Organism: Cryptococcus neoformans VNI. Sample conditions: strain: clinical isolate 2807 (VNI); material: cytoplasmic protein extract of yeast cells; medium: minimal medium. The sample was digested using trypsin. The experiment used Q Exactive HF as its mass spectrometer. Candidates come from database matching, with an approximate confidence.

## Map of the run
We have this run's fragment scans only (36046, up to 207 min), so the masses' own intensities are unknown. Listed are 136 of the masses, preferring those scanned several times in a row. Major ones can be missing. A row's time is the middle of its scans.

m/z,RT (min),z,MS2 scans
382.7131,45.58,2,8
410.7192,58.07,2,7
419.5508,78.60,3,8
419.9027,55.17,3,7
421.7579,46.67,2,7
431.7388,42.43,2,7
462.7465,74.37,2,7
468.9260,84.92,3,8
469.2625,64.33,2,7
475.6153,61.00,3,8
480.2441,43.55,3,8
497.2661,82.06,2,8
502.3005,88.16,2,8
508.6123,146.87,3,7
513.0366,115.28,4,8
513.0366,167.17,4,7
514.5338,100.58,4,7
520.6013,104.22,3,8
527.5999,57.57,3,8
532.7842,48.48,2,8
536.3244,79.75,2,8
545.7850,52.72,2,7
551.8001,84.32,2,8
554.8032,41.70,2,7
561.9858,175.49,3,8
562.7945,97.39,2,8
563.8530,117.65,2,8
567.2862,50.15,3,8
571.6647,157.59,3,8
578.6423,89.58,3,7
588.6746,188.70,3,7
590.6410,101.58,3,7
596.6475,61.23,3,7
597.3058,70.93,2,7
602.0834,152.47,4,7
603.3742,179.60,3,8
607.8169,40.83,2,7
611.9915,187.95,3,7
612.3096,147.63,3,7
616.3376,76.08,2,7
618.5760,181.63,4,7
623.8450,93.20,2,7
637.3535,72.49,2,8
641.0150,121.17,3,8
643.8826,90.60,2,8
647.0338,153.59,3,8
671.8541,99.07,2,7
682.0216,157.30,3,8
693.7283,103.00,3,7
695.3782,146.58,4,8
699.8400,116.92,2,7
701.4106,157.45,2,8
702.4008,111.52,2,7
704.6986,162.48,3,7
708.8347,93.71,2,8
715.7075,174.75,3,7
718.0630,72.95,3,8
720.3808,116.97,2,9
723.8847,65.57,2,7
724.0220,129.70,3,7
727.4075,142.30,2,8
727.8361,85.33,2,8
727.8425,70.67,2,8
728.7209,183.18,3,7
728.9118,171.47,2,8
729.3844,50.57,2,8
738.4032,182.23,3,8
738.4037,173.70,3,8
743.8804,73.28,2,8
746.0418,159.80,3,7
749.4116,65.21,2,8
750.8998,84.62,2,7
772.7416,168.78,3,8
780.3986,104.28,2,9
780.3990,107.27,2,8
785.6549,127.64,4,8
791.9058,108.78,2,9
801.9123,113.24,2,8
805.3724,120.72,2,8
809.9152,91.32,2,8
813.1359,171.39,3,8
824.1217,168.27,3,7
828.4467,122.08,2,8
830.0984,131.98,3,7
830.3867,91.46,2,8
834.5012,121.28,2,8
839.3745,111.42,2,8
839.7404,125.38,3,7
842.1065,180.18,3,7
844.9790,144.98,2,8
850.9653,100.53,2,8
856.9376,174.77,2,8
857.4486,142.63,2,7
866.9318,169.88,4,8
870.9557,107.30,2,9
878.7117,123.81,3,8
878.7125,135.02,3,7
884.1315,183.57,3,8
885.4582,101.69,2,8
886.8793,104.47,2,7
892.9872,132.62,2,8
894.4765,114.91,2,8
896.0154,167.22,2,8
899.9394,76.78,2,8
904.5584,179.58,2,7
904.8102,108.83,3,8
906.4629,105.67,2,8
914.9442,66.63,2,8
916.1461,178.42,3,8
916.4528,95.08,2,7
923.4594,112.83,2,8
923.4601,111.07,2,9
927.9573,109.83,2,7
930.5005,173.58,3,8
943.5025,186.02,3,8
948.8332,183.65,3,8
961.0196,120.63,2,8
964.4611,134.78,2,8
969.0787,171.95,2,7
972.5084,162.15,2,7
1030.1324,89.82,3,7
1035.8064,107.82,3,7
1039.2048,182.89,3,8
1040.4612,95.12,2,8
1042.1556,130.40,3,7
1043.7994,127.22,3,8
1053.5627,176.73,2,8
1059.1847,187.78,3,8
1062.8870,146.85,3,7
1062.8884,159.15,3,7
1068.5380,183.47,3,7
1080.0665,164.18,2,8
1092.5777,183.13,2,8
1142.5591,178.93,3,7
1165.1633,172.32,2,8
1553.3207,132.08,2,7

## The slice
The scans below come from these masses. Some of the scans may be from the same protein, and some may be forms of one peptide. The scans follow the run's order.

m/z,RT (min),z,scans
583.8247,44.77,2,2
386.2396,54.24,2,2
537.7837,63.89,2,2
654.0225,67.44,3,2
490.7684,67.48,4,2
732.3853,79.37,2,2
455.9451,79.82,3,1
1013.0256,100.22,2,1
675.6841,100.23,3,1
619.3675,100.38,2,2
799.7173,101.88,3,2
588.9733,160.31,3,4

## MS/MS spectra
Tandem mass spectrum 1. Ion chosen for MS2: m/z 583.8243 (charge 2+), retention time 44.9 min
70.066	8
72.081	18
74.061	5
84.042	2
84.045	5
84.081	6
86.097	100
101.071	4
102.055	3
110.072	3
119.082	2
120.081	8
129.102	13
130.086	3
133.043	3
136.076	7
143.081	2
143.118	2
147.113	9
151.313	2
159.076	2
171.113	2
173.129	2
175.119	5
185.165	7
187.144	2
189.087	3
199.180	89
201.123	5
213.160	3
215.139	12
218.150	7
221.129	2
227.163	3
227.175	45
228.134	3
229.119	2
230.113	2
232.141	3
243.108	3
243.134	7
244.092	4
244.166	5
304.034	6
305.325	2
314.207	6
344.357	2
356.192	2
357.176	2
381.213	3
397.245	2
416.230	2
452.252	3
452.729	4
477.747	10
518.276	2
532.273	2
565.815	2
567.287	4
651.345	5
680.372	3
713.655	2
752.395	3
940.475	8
Peptide candidates: unknown

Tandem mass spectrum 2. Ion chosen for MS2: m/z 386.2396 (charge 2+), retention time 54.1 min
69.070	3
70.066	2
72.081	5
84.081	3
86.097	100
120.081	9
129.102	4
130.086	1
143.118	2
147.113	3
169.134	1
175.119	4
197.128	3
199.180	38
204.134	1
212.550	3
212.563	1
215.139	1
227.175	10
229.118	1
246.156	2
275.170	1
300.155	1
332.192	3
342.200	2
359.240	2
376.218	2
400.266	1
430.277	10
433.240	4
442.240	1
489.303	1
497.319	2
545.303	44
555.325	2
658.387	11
Peptide candidates: {"ILDALAR": "confident, 98%"}
From: NADH dehydrogenase (Ubiquinone) flavoprotein 2 (CNAG_01470, J9VT93)
Assigned peaks:
175.12	y1+
246.16	y2+
359.24	y3+
430.28	y4+
545.30	y5+
658.39	y6+
227.18	b2+
342.20	b3+
199.18	a2+
229.12	internal LD
300.16	internal LDA
86.10	imm L/I

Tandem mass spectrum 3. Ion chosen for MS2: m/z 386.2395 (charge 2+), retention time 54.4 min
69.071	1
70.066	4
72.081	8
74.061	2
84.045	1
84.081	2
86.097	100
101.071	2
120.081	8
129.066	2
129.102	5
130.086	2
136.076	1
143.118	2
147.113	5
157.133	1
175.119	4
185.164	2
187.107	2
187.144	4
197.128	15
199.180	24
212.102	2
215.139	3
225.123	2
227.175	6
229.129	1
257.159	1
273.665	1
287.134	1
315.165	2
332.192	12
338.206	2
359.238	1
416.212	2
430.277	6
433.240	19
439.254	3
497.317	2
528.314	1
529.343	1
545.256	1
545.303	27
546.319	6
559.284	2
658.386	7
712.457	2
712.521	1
The same precursor as scan 2 and at about the same time. Recurring here: scan 2's b2+, y1+, y3+, y4+, y5+ and y6+.
Peptide candidates: {"ILDALAR": "confident, 98%"}
From: NADH dehydrogenase (Ubiquinone) flavoprotein 2 (CNAG_01470, J9VT93)
Assigned peaks:
175.12	y1+
359.24	y3+
430.28	y4+
545.30	y5+
658.39	y6+
227.18	b2+
229.13	y2-NH3+
199.18	a2+
86.10	imm L/I

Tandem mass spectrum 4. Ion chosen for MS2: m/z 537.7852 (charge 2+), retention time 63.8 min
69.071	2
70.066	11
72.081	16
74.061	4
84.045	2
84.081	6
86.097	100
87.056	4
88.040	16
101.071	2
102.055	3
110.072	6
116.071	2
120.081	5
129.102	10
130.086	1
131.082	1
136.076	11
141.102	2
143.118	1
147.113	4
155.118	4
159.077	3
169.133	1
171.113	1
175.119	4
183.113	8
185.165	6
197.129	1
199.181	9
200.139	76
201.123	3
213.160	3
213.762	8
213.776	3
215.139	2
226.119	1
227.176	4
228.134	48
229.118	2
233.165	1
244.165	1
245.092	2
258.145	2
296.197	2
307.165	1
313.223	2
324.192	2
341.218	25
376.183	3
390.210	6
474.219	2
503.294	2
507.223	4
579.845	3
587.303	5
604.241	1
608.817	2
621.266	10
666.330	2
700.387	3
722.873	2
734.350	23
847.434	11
Peptide candidates: no peptide assigned

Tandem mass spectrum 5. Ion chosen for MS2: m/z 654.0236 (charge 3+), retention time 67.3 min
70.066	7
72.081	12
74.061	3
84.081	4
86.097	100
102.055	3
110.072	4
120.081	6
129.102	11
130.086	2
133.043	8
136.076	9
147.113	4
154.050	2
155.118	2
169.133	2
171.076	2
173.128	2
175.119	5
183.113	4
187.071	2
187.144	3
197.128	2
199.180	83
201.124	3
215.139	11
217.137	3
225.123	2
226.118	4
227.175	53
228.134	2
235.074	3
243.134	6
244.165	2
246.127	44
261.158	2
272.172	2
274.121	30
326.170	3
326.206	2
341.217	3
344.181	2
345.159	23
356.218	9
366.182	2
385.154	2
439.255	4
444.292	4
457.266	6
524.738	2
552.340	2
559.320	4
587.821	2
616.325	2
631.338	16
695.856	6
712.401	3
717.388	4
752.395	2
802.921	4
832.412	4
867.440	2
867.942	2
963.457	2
Peptide candidates: {"ILETIESHLGVHPGQTTK": "fairly confident, 90%"}
From: NADH dehydrogenase (Ubiquinone) flavoprotein 2 (CNAG_01470, J9VT93)
Assigned peaks:
147.11	y1+
74.06	y1++
631.34	y6+
587.82	y11++
695.86	y13++
752.40	y14++
802.92	y15++
867.44	y16++
616.33	y17+++
227.18	b2+
356.22	b3+
457.27	b4+
129.10	y1-H2O+
130.09	y1-NH3+
439.26	b4-H2O+
552.34	b5-H2O+
199.18	a2+
187.14	internal TI-CO
197.13	internal TI-H2O
215.14	internal TI
225.12	internal LE-H2O
243.13	internal LE
326.17	internal LET-H2O
344.18	internal LET
70.07	imm P
72.08	imm V
84.08	imm K-NH3
86.10	imm L/I
102.06	imm E
110.07	imm H
867.94	y16++ M+1
Apparently also in the isolation window: C(+57.02)IAMDGTDGLVR [z=2] - y1+ 175.12, b2+ 274.12, b3+ 345.16, y4+ 444.29, y5+ 559.32, y7+ 717.39, y8+ 832.41, y9+ 963.46

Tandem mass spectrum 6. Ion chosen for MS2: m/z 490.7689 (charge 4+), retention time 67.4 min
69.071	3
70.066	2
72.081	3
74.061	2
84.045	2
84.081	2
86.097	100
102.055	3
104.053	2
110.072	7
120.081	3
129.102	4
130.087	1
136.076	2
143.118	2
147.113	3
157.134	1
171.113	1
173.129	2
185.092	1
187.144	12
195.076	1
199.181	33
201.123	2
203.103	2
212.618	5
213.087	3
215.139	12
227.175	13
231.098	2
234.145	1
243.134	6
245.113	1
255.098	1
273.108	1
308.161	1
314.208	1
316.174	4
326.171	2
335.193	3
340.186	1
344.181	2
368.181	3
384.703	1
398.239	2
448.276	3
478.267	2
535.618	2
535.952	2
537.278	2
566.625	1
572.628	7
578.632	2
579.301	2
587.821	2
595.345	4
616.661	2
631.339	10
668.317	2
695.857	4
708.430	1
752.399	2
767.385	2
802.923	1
Same neutral mass as scan 5, at another charge and at about the same time. Shared peaks include scan 5's b2+, y1+, y1++, y6+, y11++, y13++, y14++ and y15++.
Peptide candidates: {"ILETIESHLGVHPGQTTK": "fairly confident, 90%"}
From: NADH dehydrogenase (Ubiquinone) flavoprotein 2 (CNAG_01470, J9VT93)
Assigned peaks:
147.11	y1+
74.06	y1++
631.34	y6+
316.17	y6++
384.70	y7++
587.82	y11++
695.86	y13++
752.40	y14++
802.92	y15++
535.62	y15+++
578.63	y16+++
227.18	b2+
129.10	y1-H2O+
130.09	y1-NH3+
579.30	y11-NH3++
199.18	a2+
143.12	internal LG-CO
171.11	internal LG
185.09	internal TT-H2O
187.14	internal TI-CO
203.10	internal TT
213.09	internal ET-H2O
215.14	internal TI
231.10	internal ET
243.13	internal LE
326.17	internal LET-H2O
344.18	internal LET
70.07	imm P
72.08	imm V
84.05	imm E-H2O
84.08	imm K-NH3
86.10	imm L/I
102.06	imm E
110.07	imm H
535.95	y15+++ M+1

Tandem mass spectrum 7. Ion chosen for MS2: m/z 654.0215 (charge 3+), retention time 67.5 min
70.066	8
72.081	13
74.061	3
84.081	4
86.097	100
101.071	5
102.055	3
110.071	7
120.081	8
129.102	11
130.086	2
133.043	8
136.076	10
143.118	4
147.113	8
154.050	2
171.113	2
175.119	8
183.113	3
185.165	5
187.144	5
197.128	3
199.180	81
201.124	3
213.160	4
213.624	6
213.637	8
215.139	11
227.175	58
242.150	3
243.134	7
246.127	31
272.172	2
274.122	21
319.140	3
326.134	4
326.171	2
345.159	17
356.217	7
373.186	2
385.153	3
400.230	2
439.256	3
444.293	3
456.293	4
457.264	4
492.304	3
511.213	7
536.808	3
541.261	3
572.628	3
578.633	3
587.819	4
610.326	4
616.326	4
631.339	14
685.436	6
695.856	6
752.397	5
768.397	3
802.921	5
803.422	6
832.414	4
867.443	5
The same neutral mass as scan 6, in a different charge state and at about the same time. Recurring here: scan 6's y1+, y1++, y6+, y11++, y13++, y14++, y15++ and y16+++.
Peptide candidates: {"ILETIESHLGVHPGQTTK": "fairly confident, 90%"}
From: NADH dehydrogenase (Ubiquinone) flavoprotein 2 (CNAG_01470, J9VT93)
Assigned peaks:
147.11	y1+
74.06	y1++
631.34	y6+
768.40	y7+
587.82	y11++
695.86	y13++
752.40	y14++
802.92	y15++
867.44	y16++
578.63	y16+++
616.33	y17+++
227.18	b2+
356.22	b3+
457.26	b4+
129.10	y1-H2O+
130.09	y1-NH3+
439.26	b4-H2O+
199.18	a2+
143.12	internal LG-CO
171.11	internal LG
187.14	internal TI-CO
197.13	internal TI-H2O
215.14	internal TI
243.13	internal LE
70.07	imm P
72.08	imm V
84.08	imm K-NH3
86.10	imm L/I
101.07	imm Q
102.06	imm E
110.07	imm H
803.42	y15++ M+1

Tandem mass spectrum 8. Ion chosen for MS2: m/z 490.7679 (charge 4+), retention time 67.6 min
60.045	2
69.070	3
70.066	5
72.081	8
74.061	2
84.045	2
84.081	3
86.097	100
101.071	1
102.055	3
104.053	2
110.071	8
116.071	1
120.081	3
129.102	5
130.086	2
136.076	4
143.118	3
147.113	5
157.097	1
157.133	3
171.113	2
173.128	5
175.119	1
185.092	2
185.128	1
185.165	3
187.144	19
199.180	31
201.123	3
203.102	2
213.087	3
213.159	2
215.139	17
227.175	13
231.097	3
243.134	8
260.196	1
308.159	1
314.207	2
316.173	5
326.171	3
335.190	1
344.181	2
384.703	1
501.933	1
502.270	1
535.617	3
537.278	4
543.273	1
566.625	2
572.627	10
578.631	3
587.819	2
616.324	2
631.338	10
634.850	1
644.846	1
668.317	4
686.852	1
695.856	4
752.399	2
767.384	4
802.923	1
Same neutral mass as scan 7, at another charge and at about the same time. Recurring here: scan 7's y1++, y6+, y11++, y13++, y14++, y15++, y16+++ and y17+++.
Peptide candidates: {"ILETIESHLGVHPGQTTK": "confident, 99%"}
From: NADH dehydrogenase (Ubiquinone) flavoprotein 2 (CNAG_01470, J9VT93)
Assigned peaks:
147.11	y1+
74.06	y1++
631.34	y6+
316.17	y6++
384.70	y7++
587.82	y11++
695.86	y13++
752.40	y14++
501.93	y14+++
802.92	y15++
535.62	y15+++
578.63	y16+++
616.32	y17+++
227.18	b2+
129.10	y1-H2O+
130.09	y1-NH3+
116.07	y2-NH3++
686.85	y13-H2O++
199.18	a2+
143.12	internal LG-CO
157.10	internal GV
171.11	internal LG
185.09	internal TT-H2O
187.14	internal TI-CO
203.10	internal TT
213.09	internal ET-H2O
215.14	internal TI
231.10	internal ET
243.13	internal LE
326.17	internal LET-H2O
344.18	internal LET
60.05	imm S
70.07	imm P
72.08	imm V
84.05	imm E-H2O
84.08	imm K-NH3
86.10	imm L/I
101.07	imm Q
102.06	imm E
110.07	imm H
502.27	y14+++ M+1

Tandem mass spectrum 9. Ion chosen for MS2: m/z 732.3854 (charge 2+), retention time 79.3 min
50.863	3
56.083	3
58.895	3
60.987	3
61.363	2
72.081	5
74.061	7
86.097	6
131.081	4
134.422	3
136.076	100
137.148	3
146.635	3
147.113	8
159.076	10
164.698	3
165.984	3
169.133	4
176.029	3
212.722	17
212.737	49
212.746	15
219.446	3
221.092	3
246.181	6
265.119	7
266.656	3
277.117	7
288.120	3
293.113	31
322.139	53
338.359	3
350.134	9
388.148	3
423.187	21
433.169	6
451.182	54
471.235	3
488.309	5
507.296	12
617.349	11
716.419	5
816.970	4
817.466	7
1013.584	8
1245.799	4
Peptide candidates: no peptide assigned

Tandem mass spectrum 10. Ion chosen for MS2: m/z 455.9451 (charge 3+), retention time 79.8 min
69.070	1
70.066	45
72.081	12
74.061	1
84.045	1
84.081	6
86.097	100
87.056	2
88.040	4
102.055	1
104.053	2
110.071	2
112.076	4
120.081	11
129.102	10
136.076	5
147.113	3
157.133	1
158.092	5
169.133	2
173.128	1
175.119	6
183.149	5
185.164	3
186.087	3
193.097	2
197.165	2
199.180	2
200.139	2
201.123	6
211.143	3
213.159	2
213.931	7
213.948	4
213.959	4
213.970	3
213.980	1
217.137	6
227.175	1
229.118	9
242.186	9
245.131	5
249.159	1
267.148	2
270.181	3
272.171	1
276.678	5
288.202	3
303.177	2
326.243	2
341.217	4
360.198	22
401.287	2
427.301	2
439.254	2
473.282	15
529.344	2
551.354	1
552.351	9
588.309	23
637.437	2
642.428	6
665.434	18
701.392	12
Peptide candidates: {"KAAALPILDLGQR": "confident, 99%"}
From: NADH dehydrogenase (Ubiquinone) flavoprotein 2 (CNAG_01470, J9VT93)
Assigned peaks:
175.12	y1+
303.18	y2+
360.20	y3+
473.28	y4+
588.31	y5+
701.39	y6+
200.14	b2+
552.35	b6+
276.68	b6++
665.43	b7+
158.09	y1-NH3+
637.44	a7+
183.15	internal LP-CO
186.09	internal GQ
199.18	internal IL-CO
201.12	internal LD-CO
211.14	internal LP
227.18	internal IL
229.12	internal LD
439.25	internal PILD
70.07	imm P
84.05	imm Q-NH3
84.08	imm K-NH3
86.10	imm L/I
88.04	imm D

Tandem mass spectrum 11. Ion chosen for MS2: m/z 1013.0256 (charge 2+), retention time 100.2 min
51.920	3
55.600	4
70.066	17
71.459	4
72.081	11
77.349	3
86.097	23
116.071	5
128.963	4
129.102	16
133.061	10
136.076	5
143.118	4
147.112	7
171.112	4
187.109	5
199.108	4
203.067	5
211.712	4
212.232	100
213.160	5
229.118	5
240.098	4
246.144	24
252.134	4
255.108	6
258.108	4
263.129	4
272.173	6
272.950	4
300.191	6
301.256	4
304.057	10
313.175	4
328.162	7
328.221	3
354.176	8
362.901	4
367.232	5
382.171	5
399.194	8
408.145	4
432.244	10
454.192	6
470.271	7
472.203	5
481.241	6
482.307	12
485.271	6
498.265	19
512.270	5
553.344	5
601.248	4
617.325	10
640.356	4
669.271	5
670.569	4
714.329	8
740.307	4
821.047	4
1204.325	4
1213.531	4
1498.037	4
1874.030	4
Peptide candidates: {"AVNNVIEFSHSPIGQSVLN": "fairly confident, 90%"}
From: Replication factor A3 (CNAG_03813, J9VL31)
Assigned peaks:
133.06	y1+
246.14	y2+
432.24	y4+
617.33	y6+
171.11	b2+
399.19	b4+
498.27	b5+
229.12	y2-NH3+
382.17	b4-NH3+
481.24	b5-NH3+
143.12	a2+
470.27	a5+
300.19	internal SVL
328.16	internal VNN
70.07	imm P
72.08	imm V
86.10	imm L/I

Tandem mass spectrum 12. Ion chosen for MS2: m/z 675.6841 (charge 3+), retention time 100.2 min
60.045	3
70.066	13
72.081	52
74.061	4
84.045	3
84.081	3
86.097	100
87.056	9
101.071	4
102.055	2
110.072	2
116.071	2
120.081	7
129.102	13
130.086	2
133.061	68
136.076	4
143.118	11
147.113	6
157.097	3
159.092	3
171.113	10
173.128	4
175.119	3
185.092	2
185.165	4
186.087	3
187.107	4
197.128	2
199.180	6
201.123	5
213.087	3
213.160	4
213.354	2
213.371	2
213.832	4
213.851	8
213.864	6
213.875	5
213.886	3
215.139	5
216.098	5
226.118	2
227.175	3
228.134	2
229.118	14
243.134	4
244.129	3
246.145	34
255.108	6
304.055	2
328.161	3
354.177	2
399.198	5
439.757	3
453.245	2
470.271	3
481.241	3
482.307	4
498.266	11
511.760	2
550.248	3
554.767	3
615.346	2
The same neutral mass as scan 11, in a different charge state and at about the same time. The peaks in common include that scan's b2+, b4+, b5+, y1+ and y2+.
Peptide candidates: {"AVNNVIEFSHSPIGQSVLN": "fairly confident, 90%"}
From: Replication factor A3 (CNAG_03813, J9VL31)
Assigned peaks:
133.06	y1+
246.15	y2+
171.11	b2+
399.20	b4+
498.27	b5+
228.13	y2-H2O+
229.12	y2-NH3+
481.24	b5-NH3+
143.12	a2+
470.27	a5+
157.10	internal SP-CO
185.09	internal SP
185.17	internal VI-CO
186.09	internal GQ
187.11	internal SV
213.16	internal VI
215.14	internal IE-CO
216.10	internal QS
243.13	internal IE
328.16	internal VNN
60.05	imm S
70.07	imm P
72.08	imm V
84.05	imm E-H2O
86.10	imm L/I
87.06	imm N
101.07	imm Q
102.06	imm E
110.07	imm H
120.08	imm F

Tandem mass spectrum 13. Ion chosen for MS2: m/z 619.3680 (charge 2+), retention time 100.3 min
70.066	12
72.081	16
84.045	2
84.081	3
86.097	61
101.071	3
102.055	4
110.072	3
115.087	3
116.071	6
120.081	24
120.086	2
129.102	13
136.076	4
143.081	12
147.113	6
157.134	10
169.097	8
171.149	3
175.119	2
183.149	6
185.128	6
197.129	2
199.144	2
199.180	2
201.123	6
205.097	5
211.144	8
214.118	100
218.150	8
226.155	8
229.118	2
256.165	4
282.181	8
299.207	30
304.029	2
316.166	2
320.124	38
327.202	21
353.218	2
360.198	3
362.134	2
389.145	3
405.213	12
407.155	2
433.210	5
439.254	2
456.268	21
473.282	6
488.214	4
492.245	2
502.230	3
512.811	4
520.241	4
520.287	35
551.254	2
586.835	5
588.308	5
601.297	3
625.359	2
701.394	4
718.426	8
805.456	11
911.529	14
Relative to scan 10, the neutral mass is about 128.09 Da lighter. The peaks in common include that scan's y1+, y3+, y4+, y5+ and y6+.
Peptide candidates: {"AAALPILDLGQR": "confident, 99%"}
From: NADH dehydrogenase (Ubiquinone) flavoprotein 2 (CNAG_01470, J9VT93)
Assigned peaks:
175.12	y1+
360.20	y3+
473.28	y4+
588.31	y5+
701.39	y6+
911.53	y8+
456.27	y8++
512.81	y9++
143.08	b2+
214.12	b3+
327.20	b4+
115.09	a2+
299.21	a4+
157.13	internal AL-CO
183.15	internal LP-CO
185.13	internal AL
201.12	internal LD-CO
211.14	internal LP
229.12	internal LD
256.17	internal AAL
282.18	internal ALP
353.22	internal AALP
439.25	internal PILD
70.07	imm P
84.05	imm Q-NH3
86.10	imm L/I
101.07	imm Q

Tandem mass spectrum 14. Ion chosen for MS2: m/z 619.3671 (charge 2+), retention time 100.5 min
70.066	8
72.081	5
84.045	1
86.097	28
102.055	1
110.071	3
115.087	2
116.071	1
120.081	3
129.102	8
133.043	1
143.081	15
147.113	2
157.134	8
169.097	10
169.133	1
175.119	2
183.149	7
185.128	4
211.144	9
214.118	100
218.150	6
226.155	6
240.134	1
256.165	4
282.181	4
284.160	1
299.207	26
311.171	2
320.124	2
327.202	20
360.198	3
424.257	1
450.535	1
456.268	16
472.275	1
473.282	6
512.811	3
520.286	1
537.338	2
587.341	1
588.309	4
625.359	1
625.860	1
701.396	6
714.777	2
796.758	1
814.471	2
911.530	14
The same precursor as scan 13 and at about the same time. Shared peaks include that scan's y1+, y3+, y4+, y5+, y6+, y8+, y8++ and y9++.
Peptide candidates: {"AAALPILDLGQR": "confident, 99%"}
From: NADH dehydrogenase (Ubiquinone) flavoprotein 2 (CNAG_01470, J9VT93)
Assigned peaks:
175.12	y1+
360.20	y3+
473.28	y4+
588.31	y5+
701.40	y6+
814.47	y7+
911.53	y8+
456.27	y8++
512.81	y9++
143.08	b2+
214.12	b3+
327.20	b4+
424.26	b5+
537.34	b6+
115.09	a2+
299.21	a4+
157.13	internal AL-CO
183.15	internal LP-CO
185.13	internal AL
211.14	internal LP
256.17	internal AAL
282.18	internal ALP
70.07	imm P
84.05	imm Q-NH3
86.10	imm L/I

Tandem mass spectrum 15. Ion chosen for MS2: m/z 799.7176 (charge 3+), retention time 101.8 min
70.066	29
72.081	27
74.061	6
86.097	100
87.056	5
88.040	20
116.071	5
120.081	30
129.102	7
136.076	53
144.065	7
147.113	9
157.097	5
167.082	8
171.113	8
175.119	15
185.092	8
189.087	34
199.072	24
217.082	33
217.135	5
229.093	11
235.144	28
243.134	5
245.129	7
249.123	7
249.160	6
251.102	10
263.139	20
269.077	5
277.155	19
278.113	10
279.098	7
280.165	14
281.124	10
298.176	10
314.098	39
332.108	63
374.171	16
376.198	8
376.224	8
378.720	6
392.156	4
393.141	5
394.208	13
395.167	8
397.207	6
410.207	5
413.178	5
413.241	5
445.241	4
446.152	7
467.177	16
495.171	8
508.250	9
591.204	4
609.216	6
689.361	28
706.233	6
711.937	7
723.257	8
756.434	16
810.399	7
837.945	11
Peptide candidates: {"DTDYNNPSIPFEFTPENLKR": "fairly confident, 90%"}
From: NADH dehydrogenase (Ubiquinone) flavoprotein 2 (CNAG_01470, J9VT93)
Assigned peaks:
175.12	y1+
756.43	y6+
378.72	y6++
689.36	y11++
837.95	y14++
217.08	b2+
332.11	b3+
495.17	b4+
609.22	b5+
723.26	b6+
199.07	b2-H2O+
314.10	b3-H2O+
591.20	b5-H2O+
706.23	b6-NH3+
88.04	a1+
189.09	a2+
467.18	a4+
157.10	internal PS-CO
167.08	internal PS-H2O
185.09	internal PS
217.14	internal PF-CO
229.09	internal NN
245.13	internal PF
249.12	internal FT
251.10	internal DY-CO
278.11	internal YN
279.10	internal DY
280.17	internal PSI-H2O
298.18	internal PSI
374.17	internal PFE
392.16	internal YNN
393.14	internal DYN
413.18	internal NNPS
445.24	internal SIPF
70.07	imm P
74.06	imm T
86.10	imm L/I
87.06	imm N
120.08	imm F
136.08	imm Y

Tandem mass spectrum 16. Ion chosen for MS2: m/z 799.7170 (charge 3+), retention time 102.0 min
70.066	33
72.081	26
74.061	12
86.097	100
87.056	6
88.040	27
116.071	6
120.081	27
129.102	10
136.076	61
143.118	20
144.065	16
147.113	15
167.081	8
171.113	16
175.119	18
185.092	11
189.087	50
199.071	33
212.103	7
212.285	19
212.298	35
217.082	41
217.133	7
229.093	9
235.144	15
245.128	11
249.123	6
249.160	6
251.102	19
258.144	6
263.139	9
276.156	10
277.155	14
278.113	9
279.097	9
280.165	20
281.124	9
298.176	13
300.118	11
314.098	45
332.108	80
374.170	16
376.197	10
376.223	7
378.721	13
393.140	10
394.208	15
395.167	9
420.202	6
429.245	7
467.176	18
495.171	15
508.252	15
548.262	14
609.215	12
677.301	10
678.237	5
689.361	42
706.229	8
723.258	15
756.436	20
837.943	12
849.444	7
Same precursor as scan 15 and at about the same time. The peaks in common include scan 15's b4+, b5+, b6+, y1+, y6+, y6++, y11++ and y14++.
Peptide candidates: {"DTDYNNPSIPFEFTPENLKR": "fairly confident, 90%"}
From: NADH dehydrogenase (Ubiquinone) flavoprotein 2 (CNAG_01470, J9VT93)
Assigned peaks:
175.12	y1+
756.44	y6+
378.72	y6++
429.25	y7++
689.36	y11++
837.94	y14++
217.08	b2+
332.11	b3+
495.17	b4+
609.22	b5+
723.26	b6+
199.07	b2-H2O+
314.10	b3-H2O+
706.23	b6-NH3+
88.04	a1+
189.09	a2+
467.18	a4+
167.08	internal PS-H2O
185.09	internal PS
212.10	internal NP
217.13	internal PF-CO
229.09	internal NN
245.13	internal PF
249.12	internal FT
251.10	internal DY-CO
278.11	internal YN
279.10	internal DY
280.17	internal PSI-H2O
298.18	internal PSI
374.17	internal PFE
393.14	internal DYN
70.07	imm P
74.06	imm T
86.10	imm L/I
87.06	imm N
120.08	imm F
136.08	imm Y

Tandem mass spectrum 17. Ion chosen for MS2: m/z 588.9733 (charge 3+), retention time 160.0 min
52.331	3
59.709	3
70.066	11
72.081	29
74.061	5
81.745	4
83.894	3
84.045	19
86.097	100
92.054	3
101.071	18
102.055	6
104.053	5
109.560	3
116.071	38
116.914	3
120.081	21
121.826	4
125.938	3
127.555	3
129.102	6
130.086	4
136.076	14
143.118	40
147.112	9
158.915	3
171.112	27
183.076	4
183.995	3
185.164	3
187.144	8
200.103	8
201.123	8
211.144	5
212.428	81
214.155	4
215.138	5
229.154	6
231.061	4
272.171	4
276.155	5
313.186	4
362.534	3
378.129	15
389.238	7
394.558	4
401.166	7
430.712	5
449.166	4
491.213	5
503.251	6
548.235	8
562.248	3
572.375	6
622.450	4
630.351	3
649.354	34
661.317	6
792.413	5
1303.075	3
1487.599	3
Peptide candidates: unknown

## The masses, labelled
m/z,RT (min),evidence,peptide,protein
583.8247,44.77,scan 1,unknown,-
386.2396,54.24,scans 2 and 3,ILDALAR,NADH dehydrogenase (Ubiquinone) flavoprotein 2 (J9VT93)
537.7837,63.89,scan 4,unknown,-
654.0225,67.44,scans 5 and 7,ILETIESHLGVHPGQTTK,NADH dehydrogenase (Ubiquinone) flavoprotein 2 (J9VT93)
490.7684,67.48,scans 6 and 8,ILETIESHLGVHPGQTTK,NADH dehydrogenase (Ubiquinone) flavoprotein 2 (J9VT93)
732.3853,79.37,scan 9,unknown,-
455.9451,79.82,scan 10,KAAALPILDLGQR,NADH dehydrogenase (Ubiquinone) flavoprotein 2 (J9VT93)
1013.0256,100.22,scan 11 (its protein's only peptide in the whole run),AVNNVIEFSHSPIGQSVLN,Replication factor A3 (J9VL31) (rests on one peptide)
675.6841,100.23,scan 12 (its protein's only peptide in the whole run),AVNNVIEFSHSPIGQSVLN,Replication factor A3 (J9VL31) (rests on one peptide)
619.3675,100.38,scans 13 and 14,AAALPILDLGQR,NADH dehydrogenase (Ubiquinone) flavoprotein 2 (J9VT93)
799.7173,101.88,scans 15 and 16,DTDYNNPSIPFEFTPENLKR,NADH dehydrogenase (Ubiquinone) flavoprotein 2 (J9VT93)
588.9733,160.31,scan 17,unknown,-

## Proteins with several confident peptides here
- Scans 2, 3, 5, 6, 7, 8, 10, 13, 14, 15 and 16: 5 peptides of NADH dehydrogenase (Ubiquinone) flavoprotein 2 (CNAG_01470, J9VT93). These scans cover residues 39-58, 72-84, 147-164 and 203-209 of its 249 residues.